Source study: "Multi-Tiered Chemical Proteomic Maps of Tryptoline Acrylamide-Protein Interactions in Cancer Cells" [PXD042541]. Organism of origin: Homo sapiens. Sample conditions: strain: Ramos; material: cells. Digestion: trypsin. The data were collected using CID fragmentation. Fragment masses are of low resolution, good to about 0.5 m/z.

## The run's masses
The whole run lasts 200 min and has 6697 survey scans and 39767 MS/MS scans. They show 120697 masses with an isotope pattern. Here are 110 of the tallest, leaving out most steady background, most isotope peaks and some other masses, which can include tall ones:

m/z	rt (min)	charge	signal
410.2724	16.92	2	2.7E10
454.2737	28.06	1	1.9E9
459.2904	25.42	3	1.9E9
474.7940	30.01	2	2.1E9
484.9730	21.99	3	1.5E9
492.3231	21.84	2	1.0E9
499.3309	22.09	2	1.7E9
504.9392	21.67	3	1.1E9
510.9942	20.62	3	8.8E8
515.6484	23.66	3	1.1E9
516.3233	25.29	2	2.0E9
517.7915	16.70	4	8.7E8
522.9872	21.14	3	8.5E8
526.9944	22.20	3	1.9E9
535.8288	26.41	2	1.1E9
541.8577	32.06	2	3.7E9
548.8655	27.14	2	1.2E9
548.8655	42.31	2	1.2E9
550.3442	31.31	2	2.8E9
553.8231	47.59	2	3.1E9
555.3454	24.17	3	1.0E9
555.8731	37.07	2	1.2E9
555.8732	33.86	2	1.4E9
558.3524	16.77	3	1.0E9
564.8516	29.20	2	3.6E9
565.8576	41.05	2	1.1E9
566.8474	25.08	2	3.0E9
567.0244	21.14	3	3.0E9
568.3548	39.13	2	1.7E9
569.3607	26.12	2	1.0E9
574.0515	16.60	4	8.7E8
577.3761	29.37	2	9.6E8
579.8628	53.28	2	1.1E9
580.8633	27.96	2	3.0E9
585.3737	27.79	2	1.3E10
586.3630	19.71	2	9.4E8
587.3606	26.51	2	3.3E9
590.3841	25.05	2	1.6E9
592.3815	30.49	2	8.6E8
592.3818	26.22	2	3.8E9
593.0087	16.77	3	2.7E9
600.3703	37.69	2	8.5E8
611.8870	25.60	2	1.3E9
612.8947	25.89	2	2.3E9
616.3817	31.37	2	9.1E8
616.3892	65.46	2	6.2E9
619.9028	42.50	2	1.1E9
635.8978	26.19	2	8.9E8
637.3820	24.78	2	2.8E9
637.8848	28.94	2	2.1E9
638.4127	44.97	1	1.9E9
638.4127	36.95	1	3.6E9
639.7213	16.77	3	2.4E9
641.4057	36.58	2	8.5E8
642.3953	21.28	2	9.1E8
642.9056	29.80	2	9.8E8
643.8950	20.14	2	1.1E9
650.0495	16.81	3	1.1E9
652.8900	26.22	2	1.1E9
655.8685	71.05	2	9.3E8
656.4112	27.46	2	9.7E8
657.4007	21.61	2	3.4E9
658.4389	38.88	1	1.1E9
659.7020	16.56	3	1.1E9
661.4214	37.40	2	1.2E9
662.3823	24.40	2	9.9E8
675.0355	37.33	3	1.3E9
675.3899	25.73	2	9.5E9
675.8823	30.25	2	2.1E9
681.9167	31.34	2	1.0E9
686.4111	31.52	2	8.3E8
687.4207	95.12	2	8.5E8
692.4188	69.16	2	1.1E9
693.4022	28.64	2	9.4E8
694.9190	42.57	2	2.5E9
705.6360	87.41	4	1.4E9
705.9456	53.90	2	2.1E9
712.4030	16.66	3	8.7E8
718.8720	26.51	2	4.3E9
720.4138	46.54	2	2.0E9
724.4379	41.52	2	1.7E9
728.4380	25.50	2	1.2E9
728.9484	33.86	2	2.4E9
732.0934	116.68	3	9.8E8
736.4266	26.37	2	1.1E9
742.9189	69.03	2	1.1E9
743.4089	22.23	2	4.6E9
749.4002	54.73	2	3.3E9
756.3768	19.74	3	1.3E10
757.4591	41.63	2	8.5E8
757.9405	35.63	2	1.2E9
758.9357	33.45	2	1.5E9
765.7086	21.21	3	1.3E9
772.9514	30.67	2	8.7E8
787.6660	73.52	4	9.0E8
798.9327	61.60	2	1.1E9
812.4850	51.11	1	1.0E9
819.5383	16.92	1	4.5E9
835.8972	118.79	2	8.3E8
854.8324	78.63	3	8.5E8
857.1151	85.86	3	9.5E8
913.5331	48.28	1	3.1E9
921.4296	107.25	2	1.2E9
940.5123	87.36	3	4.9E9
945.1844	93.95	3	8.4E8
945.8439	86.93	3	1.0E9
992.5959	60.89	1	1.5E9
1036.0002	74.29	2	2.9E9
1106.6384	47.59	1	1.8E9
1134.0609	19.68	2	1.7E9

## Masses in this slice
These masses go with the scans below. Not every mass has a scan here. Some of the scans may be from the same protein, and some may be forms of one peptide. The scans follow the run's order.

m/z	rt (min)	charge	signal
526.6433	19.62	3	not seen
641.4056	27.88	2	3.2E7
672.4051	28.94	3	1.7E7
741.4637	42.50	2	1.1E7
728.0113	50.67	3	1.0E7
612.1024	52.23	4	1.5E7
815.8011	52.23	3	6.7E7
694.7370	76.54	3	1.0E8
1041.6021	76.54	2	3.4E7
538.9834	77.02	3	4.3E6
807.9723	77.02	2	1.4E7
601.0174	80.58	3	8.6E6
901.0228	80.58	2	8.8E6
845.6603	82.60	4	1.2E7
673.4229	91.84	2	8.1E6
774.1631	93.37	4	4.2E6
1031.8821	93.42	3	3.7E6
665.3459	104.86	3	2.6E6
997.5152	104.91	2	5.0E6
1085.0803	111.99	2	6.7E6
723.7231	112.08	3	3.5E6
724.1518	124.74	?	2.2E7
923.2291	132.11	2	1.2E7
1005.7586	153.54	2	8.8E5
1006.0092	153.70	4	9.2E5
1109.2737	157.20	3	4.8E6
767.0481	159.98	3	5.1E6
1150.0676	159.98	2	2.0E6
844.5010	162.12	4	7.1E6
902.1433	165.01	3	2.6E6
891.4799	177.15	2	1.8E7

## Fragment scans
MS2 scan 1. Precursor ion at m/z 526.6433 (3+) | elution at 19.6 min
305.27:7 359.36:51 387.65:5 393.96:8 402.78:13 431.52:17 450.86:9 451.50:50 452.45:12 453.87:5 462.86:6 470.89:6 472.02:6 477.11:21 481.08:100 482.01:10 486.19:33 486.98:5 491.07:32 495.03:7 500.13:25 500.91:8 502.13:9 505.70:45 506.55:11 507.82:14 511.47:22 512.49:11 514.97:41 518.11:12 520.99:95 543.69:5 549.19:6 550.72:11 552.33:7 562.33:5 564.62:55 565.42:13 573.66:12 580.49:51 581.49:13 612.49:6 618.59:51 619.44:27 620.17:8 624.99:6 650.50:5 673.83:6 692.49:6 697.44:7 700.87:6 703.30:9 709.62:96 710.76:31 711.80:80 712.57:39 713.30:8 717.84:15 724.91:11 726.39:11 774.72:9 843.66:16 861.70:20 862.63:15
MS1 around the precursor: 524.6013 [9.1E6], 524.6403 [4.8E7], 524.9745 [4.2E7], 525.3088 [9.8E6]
Possible peptides:
- [+304.2071]-LAEVGSHEK[+304.2071], probability 0.99
What each peak is: 359.36 b4 2+, 402.78 y4 2+, 431.52 y5 2+ or b6 2+, 451.50 y1, 452.45 y1 isotope, 481.08 y6 2+, 491.07 b7-H2O 2+, 500.13 b7 2+, 520.99 prec-H2O 3+, 564.62 b8 2+, 580.49 y2, 581.49 y2 isotope, 618.59 b3, 619.44 b3 isotope, 774.72 b5, 843.66 b6-H2O or y5-H2O, 861.70 y5 or b6

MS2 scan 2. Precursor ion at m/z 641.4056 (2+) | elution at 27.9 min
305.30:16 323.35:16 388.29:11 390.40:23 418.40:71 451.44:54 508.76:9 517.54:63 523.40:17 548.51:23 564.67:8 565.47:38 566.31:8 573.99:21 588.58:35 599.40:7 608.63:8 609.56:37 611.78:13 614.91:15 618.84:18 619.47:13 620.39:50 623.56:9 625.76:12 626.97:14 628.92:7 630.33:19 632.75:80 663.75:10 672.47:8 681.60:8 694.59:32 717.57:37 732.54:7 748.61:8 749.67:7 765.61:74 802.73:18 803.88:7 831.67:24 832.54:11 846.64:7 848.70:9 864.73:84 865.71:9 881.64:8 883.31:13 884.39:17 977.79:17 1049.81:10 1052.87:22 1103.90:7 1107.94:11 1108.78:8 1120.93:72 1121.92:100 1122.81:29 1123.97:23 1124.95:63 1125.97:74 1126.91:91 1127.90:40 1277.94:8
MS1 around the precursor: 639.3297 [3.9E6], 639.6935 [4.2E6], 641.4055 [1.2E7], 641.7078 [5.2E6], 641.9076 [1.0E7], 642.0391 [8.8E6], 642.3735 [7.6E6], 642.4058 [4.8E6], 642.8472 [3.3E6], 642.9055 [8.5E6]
Possible peptides:
- [+304.2071]-IVAGEGK[+304.2071], probability 0.30
What each peak is: 390.40 a1, 418.40 b1, 451.44 y1, 517.54 b2, 588.58 b3, 619.47 y3-H2O, 632.75 prec-H2O 2+, 694.59 y4, 748.61 y5-NH3, 765.61 y5, 831.67 b6, 832.54 b6 isotope, 846.64 y6-H2O, 864.73 y6, 865.71 y6 isotope

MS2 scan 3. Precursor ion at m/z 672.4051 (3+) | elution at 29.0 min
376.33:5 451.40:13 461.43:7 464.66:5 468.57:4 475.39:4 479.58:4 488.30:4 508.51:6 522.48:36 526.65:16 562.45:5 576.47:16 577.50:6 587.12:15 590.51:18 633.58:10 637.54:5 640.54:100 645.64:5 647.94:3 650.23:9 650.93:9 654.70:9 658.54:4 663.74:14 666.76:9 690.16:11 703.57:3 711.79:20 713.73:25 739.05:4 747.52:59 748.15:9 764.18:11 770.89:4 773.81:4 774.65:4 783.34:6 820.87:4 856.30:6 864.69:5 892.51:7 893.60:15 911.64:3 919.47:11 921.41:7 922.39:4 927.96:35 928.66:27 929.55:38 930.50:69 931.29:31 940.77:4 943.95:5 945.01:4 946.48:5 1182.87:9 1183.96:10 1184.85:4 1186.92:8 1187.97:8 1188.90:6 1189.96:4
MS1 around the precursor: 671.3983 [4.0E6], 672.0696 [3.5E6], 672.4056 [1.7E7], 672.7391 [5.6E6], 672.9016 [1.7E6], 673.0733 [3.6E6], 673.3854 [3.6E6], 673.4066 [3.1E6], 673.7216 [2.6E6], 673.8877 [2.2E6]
Possible peptides:
- [+304.2071]-AVDK[+304.2071]ENLDAK[+304.2071], probability 0.99
What each peak is: 376.33 b1, 451.40 y1, 475.39 b2, 522.48 y2, 562.45 a3, 576.47 b5 2+, 590.51 b3, 633.58 b6 2+, 637.54 y3, 666.76 prec-H2O 3+, 690.16 b7 2+, 713.73 y7 2+, 747.52 b8 2+, 864.69 y5

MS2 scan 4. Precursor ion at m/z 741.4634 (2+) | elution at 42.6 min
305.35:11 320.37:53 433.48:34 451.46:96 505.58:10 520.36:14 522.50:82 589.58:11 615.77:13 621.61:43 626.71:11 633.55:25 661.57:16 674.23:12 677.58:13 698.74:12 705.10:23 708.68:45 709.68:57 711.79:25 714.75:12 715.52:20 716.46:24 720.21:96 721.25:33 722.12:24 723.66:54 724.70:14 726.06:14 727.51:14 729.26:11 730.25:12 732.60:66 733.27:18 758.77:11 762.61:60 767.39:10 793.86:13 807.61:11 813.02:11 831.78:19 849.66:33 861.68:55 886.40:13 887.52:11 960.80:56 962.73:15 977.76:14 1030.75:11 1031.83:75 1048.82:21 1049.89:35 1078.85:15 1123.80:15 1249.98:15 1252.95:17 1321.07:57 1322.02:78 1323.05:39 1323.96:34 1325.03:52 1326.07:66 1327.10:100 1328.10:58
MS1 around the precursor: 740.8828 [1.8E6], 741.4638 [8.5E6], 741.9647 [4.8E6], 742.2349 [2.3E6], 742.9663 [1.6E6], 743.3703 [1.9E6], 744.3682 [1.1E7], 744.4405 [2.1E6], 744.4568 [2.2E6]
Possible peptides:
- [+304.2071]-QSLEVVAK[+304.2071], probability 0.99
What each peak is: 433.48 b1, 451.46 y1, 505.58 y2-NH3, 520.36 b2, 522.50 y2, 621.61 y3, 633.55 b3, 732.60 prec-H2O 2+, 762.61 b4, 849.66 y5, 861.68 b5, 960.80 b6, 962.73 y6, 1031.83 b7, 1049.89 y7

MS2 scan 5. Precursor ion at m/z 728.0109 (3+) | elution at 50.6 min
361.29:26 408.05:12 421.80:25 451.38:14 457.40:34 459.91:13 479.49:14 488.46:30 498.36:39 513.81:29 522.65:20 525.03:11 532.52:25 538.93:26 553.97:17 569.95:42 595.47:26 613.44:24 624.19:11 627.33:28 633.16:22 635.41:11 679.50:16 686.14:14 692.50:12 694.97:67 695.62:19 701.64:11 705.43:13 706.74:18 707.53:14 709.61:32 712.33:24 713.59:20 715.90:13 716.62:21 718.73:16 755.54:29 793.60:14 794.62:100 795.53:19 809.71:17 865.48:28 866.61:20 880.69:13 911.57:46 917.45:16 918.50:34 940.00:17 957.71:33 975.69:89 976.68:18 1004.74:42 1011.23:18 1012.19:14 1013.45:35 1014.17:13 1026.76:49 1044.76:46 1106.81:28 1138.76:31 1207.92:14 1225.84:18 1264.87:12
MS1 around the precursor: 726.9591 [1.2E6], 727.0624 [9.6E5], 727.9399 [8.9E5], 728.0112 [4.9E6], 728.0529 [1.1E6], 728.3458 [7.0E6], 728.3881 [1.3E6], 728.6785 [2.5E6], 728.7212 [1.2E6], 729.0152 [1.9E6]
Possible peptides:
- [+304.2071]-LNFDYSYGYQEHGER, probability 0.99
What each peak is: 361.29 y3, 459.91 y7 2+, 488.46 y8 2+, 498.36 y4, 532.52 b2, 569.95 y9 2+, 595.47 b7-H2O 2+, 613.44 y10 2+, 624.19 b8-H2O 2+, 627.33 y5, 633.16 b8 2+, 679.50 b3, 694.97 y11 2+, 755.54 y6, 794.62 b4, 795.53 b4 isotope, 911.57 b12 2+, 918.50 y7, 940.00 b13 2+, 957.71 b5, 975.69 y8, 976.68 y8 isotope, 1004.74 b14 2+, 1026.76 b6-H2O, 1044.76 b6, 1138.76 y9, 1207.92 b7, 1225.84 y10, 1264.87 b8

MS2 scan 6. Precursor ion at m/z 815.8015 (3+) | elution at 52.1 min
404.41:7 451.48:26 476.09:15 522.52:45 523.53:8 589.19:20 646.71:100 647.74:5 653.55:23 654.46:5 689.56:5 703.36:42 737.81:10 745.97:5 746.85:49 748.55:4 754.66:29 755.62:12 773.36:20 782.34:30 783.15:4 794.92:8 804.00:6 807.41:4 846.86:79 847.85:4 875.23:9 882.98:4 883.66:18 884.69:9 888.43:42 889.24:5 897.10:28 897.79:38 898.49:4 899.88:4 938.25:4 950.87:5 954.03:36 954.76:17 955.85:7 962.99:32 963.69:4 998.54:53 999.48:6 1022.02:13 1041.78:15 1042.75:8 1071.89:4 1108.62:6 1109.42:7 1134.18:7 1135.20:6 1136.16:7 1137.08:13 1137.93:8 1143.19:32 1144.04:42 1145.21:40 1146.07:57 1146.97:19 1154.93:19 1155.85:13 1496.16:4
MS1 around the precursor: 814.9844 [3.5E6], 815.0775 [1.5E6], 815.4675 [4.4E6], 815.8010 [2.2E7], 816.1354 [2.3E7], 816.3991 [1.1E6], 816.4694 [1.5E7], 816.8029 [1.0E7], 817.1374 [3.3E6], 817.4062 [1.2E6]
Possible peptides:
- [+304.2071]-VK[+304.2071]NPEDLSAETMAK[+304.2071], probability 0.99
What each peak is: 404.41 b1, 451.48 y1, 476.09 b3 2+, 522.52 y2, 523.53 y2 isotope, 589.19 b5 2+, 646.71 b6 2+, 653.55 y3, 654.46 y3 isotope, 703.36 b7 2+, 737.81 b8-H2O 2+, 746.85 b8 2+, 748.55 y11 2+, 754.66 y4, 755.62 y4 isotope, 773.36 b9-H2O 2+, 782.34 b9 2+, 846.86 b10 2+, 883.66 y5, 884.69 y5 isotope, 897.10 b11 2+, 950.87 b3, 954.76 y6, 955.85 y6 isotope, 962.99 b12 2+, 1022.02 y13 2+, 1041.78 y7, 1042.75 y7 isotope, 1154.93 y8, 1155.85 y8 isotope

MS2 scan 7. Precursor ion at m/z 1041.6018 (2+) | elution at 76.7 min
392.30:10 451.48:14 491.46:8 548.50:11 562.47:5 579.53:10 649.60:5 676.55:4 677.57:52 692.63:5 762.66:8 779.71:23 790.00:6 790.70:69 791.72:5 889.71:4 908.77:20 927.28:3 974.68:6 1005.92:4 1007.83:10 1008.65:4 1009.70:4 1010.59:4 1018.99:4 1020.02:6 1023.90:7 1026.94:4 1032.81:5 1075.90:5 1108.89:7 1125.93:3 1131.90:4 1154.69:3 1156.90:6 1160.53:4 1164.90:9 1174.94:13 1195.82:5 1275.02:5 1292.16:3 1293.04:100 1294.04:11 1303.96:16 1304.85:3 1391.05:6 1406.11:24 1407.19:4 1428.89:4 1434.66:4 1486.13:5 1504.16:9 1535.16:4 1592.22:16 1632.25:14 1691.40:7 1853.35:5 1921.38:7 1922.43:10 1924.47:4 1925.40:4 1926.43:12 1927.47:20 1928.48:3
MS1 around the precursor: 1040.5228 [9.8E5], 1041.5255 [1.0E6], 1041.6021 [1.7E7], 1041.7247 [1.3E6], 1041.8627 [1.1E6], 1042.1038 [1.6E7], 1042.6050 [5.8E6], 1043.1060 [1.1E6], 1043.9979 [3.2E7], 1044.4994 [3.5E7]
Possible peptides:
- [+304.2071]-SVGELPSTVESLQK[+304.2071], probability 0.99
What each peak is: 392.30 b1, 451.48 y1, 491.46 b2, 548.50 b3, 562.47 y2-NH3, 579.53 y2, 649.60 a4, 677.57 b4, 692.63 y3, 762.66 a5 or y4-NH3, 779.71 y4, 790.70 b5, 791.72 b5 isotope, 908.77 y5, 974.68 b7, 1007.83 y6, 1008.65 y6 isotope, 1032.81 prec-H2O 2+, 1075.90 b8, 1108.89 y7, 1156.90 b9-H2O, 1174.94 b9, 1195.82 y8, 1275.02 y9-H2O, 1293.04 y9, 1294.04 y9 isotope, 1303.96 b10, 1304.85 b10 isotope, 1391.05 b11, 1406.11 y10, 1407.19 y10 isotope, 1486.13 b12-H2O, 1504.16 b12, 1535.16 y11, 1592.22 y12, 1632.25 b13

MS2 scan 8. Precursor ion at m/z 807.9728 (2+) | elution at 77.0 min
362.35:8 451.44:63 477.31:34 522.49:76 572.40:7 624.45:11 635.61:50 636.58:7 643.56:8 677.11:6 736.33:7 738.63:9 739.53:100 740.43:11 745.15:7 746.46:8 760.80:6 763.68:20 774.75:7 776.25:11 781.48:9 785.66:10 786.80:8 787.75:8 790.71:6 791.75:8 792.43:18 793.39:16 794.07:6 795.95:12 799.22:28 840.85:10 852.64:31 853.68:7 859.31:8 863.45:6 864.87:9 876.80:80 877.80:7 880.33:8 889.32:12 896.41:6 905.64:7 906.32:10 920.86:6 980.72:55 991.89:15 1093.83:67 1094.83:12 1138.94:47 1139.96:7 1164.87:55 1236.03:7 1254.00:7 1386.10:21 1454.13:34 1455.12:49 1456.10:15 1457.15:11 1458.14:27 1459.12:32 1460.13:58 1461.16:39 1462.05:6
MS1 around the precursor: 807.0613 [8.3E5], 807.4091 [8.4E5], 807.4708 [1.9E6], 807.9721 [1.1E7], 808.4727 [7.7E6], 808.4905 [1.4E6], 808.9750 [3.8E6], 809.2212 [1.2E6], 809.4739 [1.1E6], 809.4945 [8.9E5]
Possible peptides:
- [+304.2071]-GDFDLQIAK[+304.2071], probability 0.99
What each peak is: 362.35 b1, 451.44 y1, 477.31 b2, 522.49 y2, 624.45 b3, 635.61 y3, 636.58 y3 isotope, 739.53 b4, 740.43 b4 isotope, 763.68 y4, 799.22 prec-H2O 2+, 852.64 b5, 853.68 b5 isotope, 876.80 y5, 877.80 y5 isotope, 980.72 b6, 991.89 y6, 1093.83 b7, 1094.83 b7 isotope, 1138.94 y7, 1139.96 y7 isotope, 1164.87 b8, 1236.03 y8-H2O, 1254.00 y8

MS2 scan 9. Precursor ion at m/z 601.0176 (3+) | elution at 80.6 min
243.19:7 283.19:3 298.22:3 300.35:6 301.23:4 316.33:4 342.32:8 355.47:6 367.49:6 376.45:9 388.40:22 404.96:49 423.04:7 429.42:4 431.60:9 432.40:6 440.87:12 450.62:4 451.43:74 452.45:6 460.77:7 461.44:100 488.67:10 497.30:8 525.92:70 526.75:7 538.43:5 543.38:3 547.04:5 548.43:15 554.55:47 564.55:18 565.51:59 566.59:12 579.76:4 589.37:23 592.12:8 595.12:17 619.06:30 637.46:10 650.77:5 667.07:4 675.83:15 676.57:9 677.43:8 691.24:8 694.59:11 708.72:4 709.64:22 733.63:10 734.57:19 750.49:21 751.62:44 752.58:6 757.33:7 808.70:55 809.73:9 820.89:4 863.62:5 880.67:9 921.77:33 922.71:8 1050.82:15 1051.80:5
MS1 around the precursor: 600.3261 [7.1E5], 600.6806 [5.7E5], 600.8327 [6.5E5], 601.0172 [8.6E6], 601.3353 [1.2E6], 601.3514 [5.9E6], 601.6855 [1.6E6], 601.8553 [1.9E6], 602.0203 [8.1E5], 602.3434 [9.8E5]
Possible peptides:
- [+304.2071]-LYQVLEGENK[+304.2071], probability 0.99
What each peak is: 376.45 y4 2+, 404.96 b4 2+, 440.87 y5 2+, 451.43 y1, 461.44 b5 2+, 488.67 y6-H2O 2+, 525.92 b6 2+, 547.04 y7 2+, 548.43 y2-NH3, 554.55 b7 2+, 565.51 y2, 566.59 y2 isotope, 619.06 b8 2+, 667.07 b9-H2O 2+, 694.59 y3, 709.64 b3, 733.63 y4-H2O, 734.57 y4-NH3, 751.62 y4, 752.58 y4 isotope, 808.70 b4, 809.73 b4 isotope, 863.62 y5-NH3, 880.67 y5, 921.77 b5, 922.71 b5 isotope, 1050.82 b6, 1051.80 b6 isotope

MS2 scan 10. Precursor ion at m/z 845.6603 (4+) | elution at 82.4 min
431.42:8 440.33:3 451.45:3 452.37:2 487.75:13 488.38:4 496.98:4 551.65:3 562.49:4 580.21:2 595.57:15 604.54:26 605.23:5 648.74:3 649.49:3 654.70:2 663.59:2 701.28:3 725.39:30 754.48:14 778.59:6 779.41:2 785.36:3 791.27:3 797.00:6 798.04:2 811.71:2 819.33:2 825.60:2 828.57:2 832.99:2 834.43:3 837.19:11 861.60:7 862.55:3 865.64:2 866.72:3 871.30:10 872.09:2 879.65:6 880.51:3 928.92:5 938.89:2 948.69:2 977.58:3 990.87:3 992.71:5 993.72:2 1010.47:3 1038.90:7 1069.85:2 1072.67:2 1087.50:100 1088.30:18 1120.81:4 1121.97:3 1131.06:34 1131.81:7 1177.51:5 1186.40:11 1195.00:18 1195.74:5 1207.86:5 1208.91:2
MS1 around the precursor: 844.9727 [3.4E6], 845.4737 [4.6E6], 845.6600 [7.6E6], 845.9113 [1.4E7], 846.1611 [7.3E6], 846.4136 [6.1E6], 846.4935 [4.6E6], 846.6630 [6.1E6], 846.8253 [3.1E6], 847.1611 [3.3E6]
Possible peptides:
- [+304.2071]-GEASETLQSPGYDPSRPESFFQQSFQR, probability 0.90
What each peak is: 562.49 b3, 604.54 b9 2+, 649.49 b4, 725.39 y18 3+, 754.48 y19 3+, 778.59 b5, 779.41 b5 isotope, 861.60 b6-H2O, 862.55 b6-H2O isotope, 871.30 y14 2+, 879.65 b6, 880.51 b6 isotope, 990.87 b16 2+, 992.71 b7, 993.72 b7 isotope, 1087.50 y8 or y18 2+, 1120.81 b8, 1121.97 b8 isotope, 1195.00 y20 2+, 1207.86 b9, 1208.91 b9 isotope

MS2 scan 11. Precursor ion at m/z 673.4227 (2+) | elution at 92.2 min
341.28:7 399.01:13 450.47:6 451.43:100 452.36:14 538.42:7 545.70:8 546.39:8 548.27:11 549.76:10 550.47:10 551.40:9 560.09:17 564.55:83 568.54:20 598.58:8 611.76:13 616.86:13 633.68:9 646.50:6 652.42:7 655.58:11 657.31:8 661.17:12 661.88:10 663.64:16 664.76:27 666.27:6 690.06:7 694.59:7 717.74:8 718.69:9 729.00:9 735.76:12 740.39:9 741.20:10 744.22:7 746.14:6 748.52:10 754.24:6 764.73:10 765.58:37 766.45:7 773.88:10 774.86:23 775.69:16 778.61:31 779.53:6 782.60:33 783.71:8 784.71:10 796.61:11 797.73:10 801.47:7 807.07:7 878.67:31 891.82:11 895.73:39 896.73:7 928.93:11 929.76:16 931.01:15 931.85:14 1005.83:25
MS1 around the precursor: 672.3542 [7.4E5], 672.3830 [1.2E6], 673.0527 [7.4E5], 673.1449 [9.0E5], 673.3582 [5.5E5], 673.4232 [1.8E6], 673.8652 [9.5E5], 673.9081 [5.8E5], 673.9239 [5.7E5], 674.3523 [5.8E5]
Possible peptides:
- NLLNLDVIK[+304.2071], probability 0.99
What each peak is: 341.28 b3, 451.43 y1, 452.36 y1 isotope, 550.47 b5-H2O, 560.09 y7 2+, 564.55 y2, 568.54 b5, 646.50 y3-NH3, 663.64 y3, 664.76 prec-H2O 2+, 765.58 b7-NH3, 766.45 b7-NH3 isotope, 778.61 y4, 779.53 y4 isotope, 782.60 b7, 783.71 b7 isotope, 878.67 b8-NH3, 891.82 y5, 895.73 b8, 896.73 b8 isotope, 1005.83 y6

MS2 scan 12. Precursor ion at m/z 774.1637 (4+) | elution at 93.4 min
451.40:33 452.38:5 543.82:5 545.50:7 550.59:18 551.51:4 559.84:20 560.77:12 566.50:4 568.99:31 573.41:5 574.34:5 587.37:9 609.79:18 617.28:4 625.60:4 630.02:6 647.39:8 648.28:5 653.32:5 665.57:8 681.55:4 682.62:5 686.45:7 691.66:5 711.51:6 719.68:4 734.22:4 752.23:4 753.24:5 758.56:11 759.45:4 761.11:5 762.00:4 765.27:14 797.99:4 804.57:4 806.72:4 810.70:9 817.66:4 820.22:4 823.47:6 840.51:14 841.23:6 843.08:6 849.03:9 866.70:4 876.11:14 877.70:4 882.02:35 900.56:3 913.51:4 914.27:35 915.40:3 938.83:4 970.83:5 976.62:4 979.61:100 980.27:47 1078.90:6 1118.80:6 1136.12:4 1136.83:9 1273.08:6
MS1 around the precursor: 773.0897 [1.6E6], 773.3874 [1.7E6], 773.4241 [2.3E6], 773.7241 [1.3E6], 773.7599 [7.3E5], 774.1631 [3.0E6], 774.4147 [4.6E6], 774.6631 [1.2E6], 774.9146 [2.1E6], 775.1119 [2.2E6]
Possible peptides:
- [+304.2071]-K[+304.2071]TGSYIYEEFMPTDGTDVK[+304.2071], probability 0.99
What each peak is: 451.40 y1, 452.38 y1 isotope, 550.59 y2, 551.51 y2 isotope, 568.99 y8 2+, 665.57 y3, 810.70 a2, 840.51 b9 2+, 877.70 b3-H2O, 914.27 b10 2+, 979.61 b11 2+, 1078.90 b13 2+, 1118.80 y8-H2O, 1136.83 y8

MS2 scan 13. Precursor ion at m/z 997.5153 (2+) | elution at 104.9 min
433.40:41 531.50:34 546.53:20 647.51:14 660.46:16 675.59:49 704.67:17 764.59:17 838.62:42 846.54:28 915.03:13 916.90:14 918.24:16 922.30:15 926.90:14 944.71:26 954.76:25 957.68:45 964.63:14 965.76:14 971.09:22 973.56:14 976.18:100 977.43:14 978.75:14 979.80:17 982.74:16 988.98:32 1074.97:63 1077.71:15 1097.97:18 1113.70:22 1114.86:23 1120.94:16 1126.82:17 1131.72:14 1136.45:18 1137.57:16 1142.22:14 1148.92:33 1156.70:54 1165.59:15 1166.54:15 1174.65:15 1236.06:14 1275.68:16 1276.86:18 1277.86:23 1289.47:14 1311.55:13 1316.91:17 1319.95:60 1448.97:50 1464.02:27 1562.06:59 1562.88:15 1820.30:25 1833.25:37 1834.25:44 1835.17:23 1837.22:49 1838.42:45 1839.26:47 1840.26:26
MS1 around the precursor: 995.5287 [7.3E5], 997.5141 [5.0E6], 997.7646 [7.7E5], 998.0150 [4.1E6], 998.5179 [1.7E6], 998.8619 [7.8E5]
Possible peptides:
- [+304.2071]-QIEYYFSVENLER, probability 0.99
What each peak is: 433.40 b1, 531.50 y4, 546.53 b2, 647.51 a3, 660.46 y5, 675.59 b3, 838.62 b4, 846.54 y7, 988.98 prec-H2O 2+, 1131.72 b6-NH3, 1148.92 b6, 1156.70 y9, 1236.06 b7, 1316.91 b8-H2O, 1319.95 y10, 1448.97 y11, 1464.02 b9, 1562.06 y12, 1562.88 y12 isotope, 1820.30 b12

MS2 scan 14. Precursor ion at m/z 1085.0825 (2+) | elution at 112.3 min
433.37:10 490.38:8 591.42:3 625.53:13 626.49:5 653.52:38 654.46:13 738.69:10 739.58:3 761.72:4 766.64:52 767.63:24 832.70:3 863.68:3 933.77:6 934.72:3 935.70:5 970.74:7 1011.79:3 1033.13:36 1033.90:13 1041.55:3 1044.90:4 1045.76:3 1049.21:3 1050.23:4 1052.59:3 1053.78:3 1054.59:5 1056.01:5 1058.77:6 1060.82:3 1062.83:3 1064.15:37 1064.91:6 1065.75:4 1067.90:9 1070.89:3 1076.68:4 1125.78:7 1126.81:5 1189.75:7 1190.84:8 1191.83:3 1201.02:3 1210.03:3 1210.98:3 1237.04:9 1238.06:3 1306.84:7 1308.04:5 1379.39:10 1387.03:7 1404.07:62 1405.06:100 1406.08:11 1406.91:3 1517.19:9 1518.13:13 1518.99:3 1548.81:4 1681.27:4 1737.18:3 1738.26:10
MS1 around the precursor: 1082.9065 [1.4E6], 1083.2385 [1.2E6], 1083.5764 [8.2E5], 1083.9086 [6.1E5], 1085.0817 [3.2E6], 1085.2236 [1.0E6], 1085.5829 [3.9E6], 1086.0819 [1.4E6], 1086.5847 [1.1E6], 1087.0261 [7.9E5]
Possible peptides:
- [+304.2071]-QGYLPPEFTAGLSSELR, probability 0.99
What each peak is: 433.37 b1, 490.38 b2, 591.42 y5, 625.53 a3, 653.52 b3, 654.46 b3 isotope, 738.69 a4, 761.72 y7, 766.64 b4, 767.63 b4 isotope, 832.70 y8, 863.68 b5, 933.77 y9, 934.72 y9 isotope, 1062.83 y10-H2O, 1237.04 b8, 1238.06 b8 isotope, 1306.84 y12, 1308.04 y12 isotope, 1404.07 y13, 1517.19 y14, 1737.18 y16

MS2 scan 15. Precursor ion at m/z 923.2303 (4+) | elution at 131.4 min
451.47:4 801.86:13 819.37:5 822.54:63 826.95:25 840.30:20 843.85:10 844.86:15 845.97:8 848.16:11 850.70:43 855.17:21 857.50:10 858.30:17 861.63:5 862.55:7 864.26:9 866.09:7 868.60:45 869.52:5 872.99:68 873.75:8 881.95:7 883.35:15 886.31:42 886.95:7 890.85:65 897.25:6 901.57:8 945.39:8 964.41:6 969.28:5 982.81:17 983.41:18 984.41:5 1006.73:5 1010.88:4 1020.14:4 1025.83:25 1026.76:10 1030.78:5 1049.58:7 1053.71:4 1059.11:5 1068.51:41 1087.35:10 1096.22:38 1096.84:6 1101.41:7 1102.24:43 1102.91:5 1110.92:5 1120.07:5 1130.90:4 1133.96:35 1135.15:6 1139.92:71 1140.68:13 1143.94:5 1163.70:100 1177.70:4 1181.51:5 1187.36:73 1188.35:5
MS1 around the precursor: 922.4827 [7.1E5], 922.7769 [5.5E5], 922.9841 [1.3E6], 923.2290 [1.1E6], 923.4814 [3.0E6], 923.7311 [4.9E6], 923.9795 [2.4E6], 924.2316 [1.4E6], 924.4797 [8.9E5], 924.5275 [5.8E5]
Possible peptides: not identified

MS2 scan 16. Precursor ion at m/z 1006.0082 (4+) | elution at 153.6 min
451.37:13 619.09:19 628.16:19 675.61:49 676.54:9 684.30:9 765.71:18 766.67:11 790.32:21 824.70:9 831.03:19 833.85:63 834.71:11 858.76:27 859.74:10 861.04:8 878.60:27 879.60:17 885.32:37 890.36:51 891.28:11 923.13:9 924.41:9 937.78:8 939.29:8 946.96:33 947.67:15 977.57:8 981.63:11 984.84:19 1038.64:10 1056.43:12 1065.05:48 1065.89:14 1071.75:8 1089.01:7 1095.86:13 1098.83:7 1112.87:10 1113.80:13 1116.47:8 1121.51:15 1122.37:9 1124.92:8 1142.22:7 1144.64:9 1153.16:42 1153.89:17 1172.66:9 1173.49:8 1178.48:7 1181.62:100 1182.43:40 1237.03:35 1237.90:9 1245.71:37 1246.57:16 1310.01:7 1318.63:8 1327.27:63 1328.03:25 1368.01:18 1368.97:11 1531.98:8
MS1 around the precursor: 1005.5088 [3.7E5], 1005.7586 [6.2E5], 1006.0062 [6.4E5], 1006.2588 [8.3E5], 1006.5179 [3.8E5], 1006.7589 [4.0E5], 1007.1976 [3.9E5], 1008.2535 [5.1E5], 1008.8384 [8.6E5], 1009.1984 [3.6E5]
Possible peptides:
- [+304.2071]-DVDMLC[+57.0215]DTLYQGGN[+0.9840]QLLLSDQELTEQFHK[+304.2071] with an M+1 precursor, probability 0.35
- [+304.2071]-DVDMLC[+57.0215]DTLYQGGNQLLLSDQELTEQ[+0.9840]FHK[+304.2071] with an M+1 precursor, probability 0.25
- [+304.2071]-DVDMLC[+57.0215]DTLYQGGNQLLLSDQ[+0.9840]ELTEQFHK[+304.2071] with an M+1 precursor, probability 0.15
- [+304.2071]-DVDMLC[+57.0215]DTLYQGGNQ[+0.9840]LLLSDQELTEQFHK[+304.2071] with an M+1 precursor, probability 0.10
What each peak is for the first candidate: 765.71 b4, 766.67 b4 isotope, 790.32 y10 2+, 833.85 y11 2+, 878.60 b5, 879.60 b5 isotope, 890.36 y12 2+, 946.96 y13 2+, 1038.64 b6, 1056.43 b16-H2O 2+, 1065.05 b16 2+, 1112.87 b17-H2O 2+, 1124.92 y16 2+, 1153.16 y17 2+, 1153.89 b7, 1178.48 b18 2+, 1181.62 y18 2+, 1237.03 y19-H2O 2+ or b8-H2O, 1245.71 y19 2+, 1318.63 y20-H2O 2+, 1327.27 y20 2+, 1368.01 b9, 1368.97 b9 isotope

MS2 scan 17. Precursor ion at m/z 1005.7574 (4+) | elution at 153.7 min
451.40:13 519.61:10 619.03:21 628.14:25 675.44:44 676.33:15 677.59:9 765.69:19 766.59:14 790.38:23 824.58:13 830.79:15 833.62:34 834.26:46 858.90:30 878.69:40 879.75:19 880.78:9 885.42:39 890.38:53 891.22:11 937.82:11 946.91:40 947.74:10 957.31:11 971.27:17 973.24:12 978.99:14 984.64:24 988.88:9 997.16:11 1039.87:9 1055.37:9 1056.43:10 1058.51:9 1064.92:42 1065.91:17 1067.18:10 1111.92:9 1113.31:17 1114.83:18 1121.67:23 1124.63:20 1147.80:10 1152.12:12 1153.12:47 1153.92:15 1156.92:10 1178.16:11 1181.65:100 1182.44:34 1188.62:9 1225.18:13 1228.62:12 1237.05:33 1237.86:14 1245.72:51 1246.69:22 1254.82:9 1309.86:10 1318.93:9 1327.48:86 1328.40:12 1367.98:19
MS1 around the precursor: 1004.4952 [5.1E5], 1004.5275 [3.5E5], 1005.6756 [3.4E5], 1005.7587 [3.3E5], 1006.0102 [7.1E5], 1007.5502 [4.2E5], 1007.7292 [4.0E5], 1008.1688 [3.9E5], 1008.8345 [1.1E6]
Possible peptides:
- [+304.2071]-DVDMLC[+57.0215]DTLYQGGN[+0.9840]QLLLSDQELTEQFHK[+304.2071], probability 0.65
- [+304.2071]-DVDMLC[+57.0215]DTLYQGGNQ[+0.9840]LLLSDQELTEQFHK[+304.2071], probability 0.10
- [+304.2071]-DVDMLC[+57.0215]DTLYQGGNQLLLSDQ[+0.9840]ELTEQFHK[+304.2071], probability 0.05
What each peak is for the first candidate: 451.40 y1, 519.61 b2, 765.69 b4, 790.38 y10 2+, 833.62 y11 2+, 878.69 b5, 879.75 b5 isotope, 885.42 y20 3+, 890.38 y12 2+, 946.91 y13 2+, 1056.43 b16-H2O 2+, 1064.92 b16 2+, 1067.18 y15 2+, 1121.67 b17 2+, 1153.12 y17 2+, 1178.16 b18 2+, 1181.65 y18 2+, 1245.72 y19 2+, 1254.82 b8, 1327.48 y20 2+, 1367.98 b9

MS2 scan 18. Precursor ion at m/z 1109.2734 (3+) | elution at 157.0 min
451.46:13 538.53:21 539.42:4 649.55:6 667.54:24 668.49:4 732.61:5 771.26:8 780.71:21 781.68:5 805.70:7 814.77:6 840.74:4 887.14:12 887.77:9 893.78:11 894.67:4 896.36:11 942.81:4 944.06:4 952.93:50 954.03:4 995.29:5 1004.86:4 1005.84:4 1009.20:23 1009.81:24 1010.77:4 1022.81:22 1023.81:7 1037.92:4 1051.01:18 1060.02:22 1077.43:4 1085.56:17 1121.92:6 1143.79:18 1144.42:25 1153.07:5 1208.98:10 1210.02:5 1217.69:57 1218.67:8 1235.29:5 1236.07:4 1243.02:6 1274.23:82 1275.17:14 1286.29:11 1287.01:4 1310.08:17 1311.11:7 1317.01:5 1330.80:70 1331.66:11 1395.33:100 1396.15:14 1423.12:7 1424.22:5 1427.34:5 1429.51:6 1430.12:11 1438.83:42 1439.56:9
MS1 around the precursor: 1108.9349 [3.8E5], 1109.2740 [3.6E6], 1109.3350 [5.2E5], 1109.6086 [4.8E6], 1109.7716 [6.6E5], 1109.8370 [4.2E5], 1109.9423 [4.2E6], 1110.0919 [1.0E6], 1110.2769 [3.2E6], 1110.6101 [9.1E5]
Possible peptides:
- [+304.2071]-EAVVHGLNESEASYLITSVELLESK[+304.2071], probability 0.99
What each peak is: 451.46 y1, 538.53 y2, 539.42 y2 isotope, 649.55 y3-H2O, 667.54 y3, 668.49 y3 isotope, 771.26 b12 2+, 780.71 y4, 781.68 y4 isotope, 805.70 b13-H2O 2+, 814.77 b13 2+, 840.74 b5, 887.14 b14-H2O 2+, 893.78 y5 or y13 2+, 896.36 b14 2+, 952.93 b15 2+, 1009.20 b16 2+, 1010.77 b7, 1022.81 y6, 1023.81 y6 isotope, 1051.01 b17-H2O 2+, 1060.02 b17 2+, 1121.92 y7, 1143.79 b19-H2O 2+, 1208.98 y8 or b20-NH3 2+, 1310.08 y9, 1311.11 y9 isotope, 1423.12 y10, 1424.22 y10 isotope, 1429.51 b24-H2O 2+

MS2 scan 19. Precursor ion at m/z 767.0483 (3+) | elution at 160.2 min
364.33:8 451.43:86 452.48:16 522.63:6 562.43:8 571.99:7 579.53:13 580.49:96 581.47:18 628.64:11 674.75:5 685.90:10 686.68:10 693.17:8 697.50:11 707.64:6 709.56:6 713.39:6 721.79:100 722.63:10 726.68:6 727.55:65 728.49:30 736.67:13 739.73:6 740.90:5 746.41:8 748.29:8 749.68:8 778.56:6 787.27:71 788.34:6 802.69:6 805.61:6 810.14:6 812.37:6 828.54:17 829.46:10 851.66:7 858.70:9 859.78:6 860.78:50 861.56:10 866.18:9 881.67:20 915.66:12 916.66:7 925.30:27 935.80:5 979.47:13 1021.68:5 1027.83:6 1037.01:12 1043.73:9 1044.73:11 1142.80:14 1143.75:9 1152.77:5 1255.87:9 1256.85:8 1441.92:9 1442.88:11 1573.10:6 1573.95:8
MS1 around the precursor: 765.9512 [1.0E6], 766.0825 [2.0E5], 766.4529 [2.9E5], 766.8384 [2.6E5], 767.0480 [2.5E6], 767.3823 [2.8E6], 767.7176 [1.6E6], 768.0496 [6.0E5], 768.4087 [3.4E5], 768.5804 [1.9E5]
Possible peptides:
- NLDPEQMSQVLDAMFEK[+304.2071], probability 0.99
What each peak is: 364.33 y3 2+, 451.43 y1, 452.48 y1 isotope, 522.63 b9 2+, 562.43 y2-H2O, 571.99 b10 2+, 579.53 y7 2+, 580.49 y2, 581.47 y2 isotope, 628.64 b11 2+, 685.90 b12 2+, 693.17 y9 2+, 697.50 b6, 709.56 y3-H2O, 721.79 b13 2+, 727.55 y3, 728.49 y3 isotope, 736.67 y10 2+, 787.27 b14 2+, 828.54 b7, 829.46 b7 isotope, 851.66 b15-H2O 2+, 858.70 y4, 859.78 y4 isotope, 860.78 b15 2+, 866.18 y12 2+, 915.66 b8, 916.66 b8 isotope, 925.30 b16 2+, 979.47 y14 2+, 1043.73 b9, 1044.73 y6, 1142.80 b10, 1143.75 b10 isotope, 1255.87 b11, 1441.92 b13

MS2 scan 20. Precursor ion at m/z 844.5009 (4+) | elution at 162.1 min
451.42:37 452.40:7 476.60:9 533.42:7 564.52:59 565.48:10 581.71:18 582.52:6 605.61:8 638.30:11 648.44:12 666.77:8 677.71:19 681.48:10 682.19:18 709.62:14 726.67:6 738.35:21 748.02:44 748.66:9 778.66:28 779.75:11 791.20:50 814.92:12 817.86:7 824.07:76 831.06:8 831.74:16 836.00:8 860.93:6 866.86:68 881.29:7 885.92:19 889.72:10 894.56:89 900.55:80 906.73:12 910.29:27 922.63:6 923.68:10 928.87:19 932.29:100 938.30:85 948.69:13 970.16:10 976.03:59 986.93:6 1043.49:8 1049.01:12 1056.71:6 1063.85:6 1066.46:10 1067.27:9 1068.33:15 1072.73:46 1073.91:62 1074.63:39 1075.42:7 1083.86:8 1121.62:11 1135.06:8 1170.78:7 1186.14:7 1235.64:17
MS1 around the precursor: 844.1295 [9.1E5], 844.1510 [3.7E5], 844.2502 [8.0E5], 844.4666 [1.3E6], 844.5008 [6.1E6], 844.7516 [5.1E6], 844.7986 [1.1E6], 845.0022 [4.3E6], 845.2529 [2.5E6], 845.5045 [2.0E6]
Possible peptides:
- [+304.2071]-LDDK[+304.2071]ELEK[+304.2071]LEDEVQTLLK[+304.2071], probability 0.99
What each peak is: 451.42 y1, 452.40 y1 isotope, 533.42 b2, 564.52 y2, 565.48 y2 isotope, 605.61 b5 2+, 648.44 b3, 666.77 b9 3+, 677.71 y3, 709.62 b10 3+, 726.67 b7 2+, 748.02 b11 3+, 778.66 y4, 779.75 y4 isotope, 791.20 b12 3+, 824.07 b13 3+, 866.86 b14 3+, 889.72 y5-NH3, 900.55 b15 3+, 906.73 y5, 910.29 y15 3+, 938.30 b16 3+, 948.69 y16 3+, 976.03 b17 3+, 986.93 y17 3+, 1083.86 y13 2+, 1121.62 b11 2+, 1186.14 b12 2+, 1235.64 b13 2+

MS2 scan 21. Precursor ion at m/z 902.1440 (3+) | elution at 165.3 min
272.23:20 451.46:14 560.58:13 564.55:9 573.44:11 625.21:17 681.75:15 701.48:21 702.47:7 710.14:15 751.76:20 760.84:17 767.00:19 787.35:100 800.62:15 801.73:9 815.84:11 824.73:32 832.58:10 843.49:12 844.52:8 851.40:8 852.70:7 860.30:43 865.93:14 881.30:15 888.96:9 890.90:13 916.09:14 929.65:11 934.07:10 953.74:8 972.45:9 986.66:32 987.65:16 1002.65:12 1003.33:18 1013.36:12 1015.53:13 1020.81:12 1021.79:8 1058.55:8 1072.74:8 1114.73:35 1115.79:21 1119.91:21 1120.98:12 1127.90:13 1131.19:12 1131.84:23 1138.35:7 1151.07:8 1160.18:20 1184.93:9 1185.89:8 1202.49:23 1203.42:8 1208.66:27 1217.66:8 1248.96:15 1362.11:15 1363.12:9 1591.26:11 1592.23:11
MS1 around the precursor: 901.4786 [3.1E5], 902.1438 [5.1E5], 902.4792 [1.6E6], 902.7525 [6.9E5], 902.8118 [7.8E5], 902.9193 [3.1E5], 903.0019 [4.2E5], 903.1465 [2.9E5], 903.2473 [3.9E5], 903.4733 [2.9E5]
Possible peptides:
- [+304.2071]-LGDFGLLVELGTAGAGEVQEGDPR, probability 0.99
What each peak is: 272.23 y2, 573.44 y5, 625.21 b9 2+, 681.75 b10 2+, 701.48 y6, 702.47 y6 isotope, 751.76 b12-H2O 2+, 760.84 b12 2+, 787.35 b13-H2O 2+, 800.62 y7, 801.73 y7 isotope, 815.84 b14-H2O 2+, 824.73 b14 2+, 851.40 b15-H2O 2+, 860.30 b15 2+, 888.96 b16 2+, 929.65 y8, 986.66 y9, 987.65 y9 isotope, 1002.65 b18 2+ or b7-H2O, 1020.81 b7, 1021.79 b7 isotope, 1114.73 y11, 1119.91 b8, 1120.98 b8 isotope, 1131.19 b20 2+, 1151.07 b21-H2O 2+, 1248.96 b9, 1362.11 b10, 1363.12 b10 isotope, 1591.26 b13, 1592.23 b13 isotope

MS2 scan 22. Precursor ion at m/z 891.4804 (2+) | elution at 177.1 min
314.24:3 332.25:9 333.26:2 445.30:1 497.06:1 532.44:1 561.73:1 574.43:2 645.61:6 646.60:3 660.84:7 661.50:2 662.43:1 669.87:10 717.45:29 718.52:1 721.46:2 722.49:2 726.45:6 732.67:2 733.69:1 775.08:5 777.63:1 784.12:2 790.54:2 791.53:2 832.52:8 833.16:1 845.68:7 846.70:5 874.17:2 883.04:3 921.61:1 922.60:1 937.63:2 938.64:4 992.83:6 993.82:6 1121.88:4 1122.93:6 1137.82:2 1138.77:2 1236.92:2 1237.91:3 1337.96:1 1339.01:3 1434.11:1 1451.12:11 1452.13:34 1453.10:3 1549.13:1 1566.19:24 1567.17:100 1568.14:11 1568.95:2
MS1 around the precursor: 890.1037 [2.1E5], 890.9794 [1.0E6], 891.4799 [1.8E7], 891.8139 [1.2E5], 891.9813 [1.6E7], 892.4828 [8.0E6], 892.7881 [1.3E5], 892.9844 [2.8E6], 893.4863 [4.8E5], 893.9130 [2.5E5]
Possible peptides:
- [+304.2071]-NLLSLFEDTLDPT, probability 0.99
What each peak is: 314.24 y3-H2O, 332.25 y3, 645.61 b3, 646.60 b3 isotope, 661.50 y6, 732.67 b4, 733.69 b4 isotope, 790.54 y7, 845.68 b5, 937.63 y8, 992.83 b6, 1121.88 b7, 1137.82 y10, 1236.92 b8, 1337.96 b9, 1451.12 b10, 1566.19 b11

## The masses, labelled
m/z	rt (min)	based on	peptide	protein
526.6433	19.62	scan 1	[+304.2071]-LAEVGSHEK[+304.2071]	PKMYT1
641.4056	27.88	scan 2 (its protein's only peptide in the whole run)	[+304.2071]-IVAGEGK[+304.2071] (only a guess)	CAPN11, if the peptide is right (rests on one peptide)
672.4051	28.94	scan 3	[+304.2071]-AVDK[+304.2071]ENLDAK[+304.2071]	HAUS3
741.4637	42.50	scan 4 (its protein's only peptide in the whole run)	[+304.2071]-QSLEVVAK[+304.2071]	XPO6 (rests on one peptide)
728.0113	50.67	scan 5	[+304.2071]-LNFDYSYGYQEHGER	LARP1B
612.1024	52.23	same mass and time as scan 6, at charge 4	[+304.2071]-VK[+304.2071]NPEDLSAETMAK[+304.2071]	PPME1
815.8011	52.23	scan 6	[+304.2071]-VK[+304.2071]NPEDLSAETMAK[+304.2071]	PPME1
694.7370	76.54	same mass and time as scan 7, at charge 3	[+304.2071]-SVGELPSTVESLQK[+304.2071]	CKAP4
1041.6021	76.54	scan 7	[+304.2071]-SVGELPSTVESLQK[+304.2071]	CKAP4
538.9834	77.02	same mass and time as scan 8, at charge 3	[+304.2071]-GDFDLQIAK[+304.2071]	HAUS3
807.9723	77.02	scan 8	[+304.2071]-GDFDLQIAK[+304.2071]	HAUS3
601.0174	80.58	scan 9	[+304.2071]-LYQVLEGENK[+304.2071]	HAUS3
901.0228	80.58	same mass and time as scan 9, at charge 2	[+304.2071]-LYQVLEGENK[+304.2071]	HAUS3
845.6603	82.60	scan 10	[+304.2071]-GEASETLQSPGYDPSRPESFFQQSFQR	PKMYT1
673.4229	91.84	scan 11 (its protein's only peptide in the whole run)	NLLNLDVIK[+304.2071]	WDR36 (rests on one peptide)
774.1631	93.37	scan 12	[+304.2071]-K[+304.2071]TGSYIYEEFMPTDGTDVK[+304.2071]	PPIP5K2 (or a close relative)
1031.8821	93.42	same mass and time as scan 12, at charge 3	[+304.2071]-K[+304.2071]TGSYIYEEFMPTDGTDVK[+304.2071]	PPIP5K2 (or a close relative)
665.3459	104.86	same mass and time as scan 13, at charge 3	[+304.2071]-QIEYYFSVENLER	LARP1B
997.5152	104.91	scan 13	[+304.2071]-QIEYYFSVENLER	LARP1B
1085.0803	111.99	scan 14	[+304.2071]-QGYLPPEFTAGLSSELR	PKMYT1
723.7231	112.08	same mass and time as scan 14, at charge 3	[+304.2071]-QGYLPPEFTAGLSSELR	PKMYT1
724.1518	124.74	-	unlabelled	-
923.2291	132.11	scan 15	unlabelled	-
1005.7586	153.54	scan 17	[+304.2071]-DVDMLC[+57.0215]DTLYQGGN[+0.9840]QLLLSDQELTEQFHK[+304.2071] (uncertain)	HAUS3, if the peptide is right
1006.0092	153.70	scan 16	[+304.2071]-DVDMLC[+57.0215]DTLYQGGN[+0.9840]QLLLSDQELTEQFHK[+304.2071] with an M+1 precursor (uncertain)	HAUS3
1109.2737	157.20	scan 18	[+304.2071]-EAVVHGLNESEASYLITSVELLESK[+304.2071]	ACSL4
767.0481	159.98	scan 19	NLDPEQMSQVLDAMFEK[+304.2071]	PRKAR2B
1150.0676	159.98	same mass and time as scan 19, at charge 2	NLDPEQMSQVLDAMFEK[+304.2071]	PRKAR2B
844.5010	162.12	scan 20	[+304.2071]-LDDK[+304.2071]ELEK[+304.2071]LEDEVQTLLK[+304.2071]	HAUS3
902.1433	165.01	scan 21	[+304.2071]-LGDFGLLVELGTAGAGEVQEGDPR	PKMYT1
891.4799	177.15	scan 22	[+304.2071]-NLLSLFEDTLDPT	PKMYT1

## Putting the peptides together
- Scans 1, 10, 14, 21 and 22: 5 peptides of Membrane-associated tyrosine- and threonine-specific cdc2-inhibitory kinase (PKMYT1, Q99640). These scans cover residues 86-112, 155-163, 249-272, 317-333 and 487-499 of its 499 residues.
- Scans 3, 8, 9, 16 and 20: 5 peptides of HAUS augmin-like complex subunit 3 (HAUS3, Q68CZ6). These scans cover residues 94-111, 304-313, 354-362, 451-460 and 506-534 of its 603 residues. Scan 17 may belong here too.
- Scans 5 and 13: 2 peptides of La-related protein 1B (LARP1B, Q659C4). These scans cover residues 168-182 and 222-234 of its 914 residues.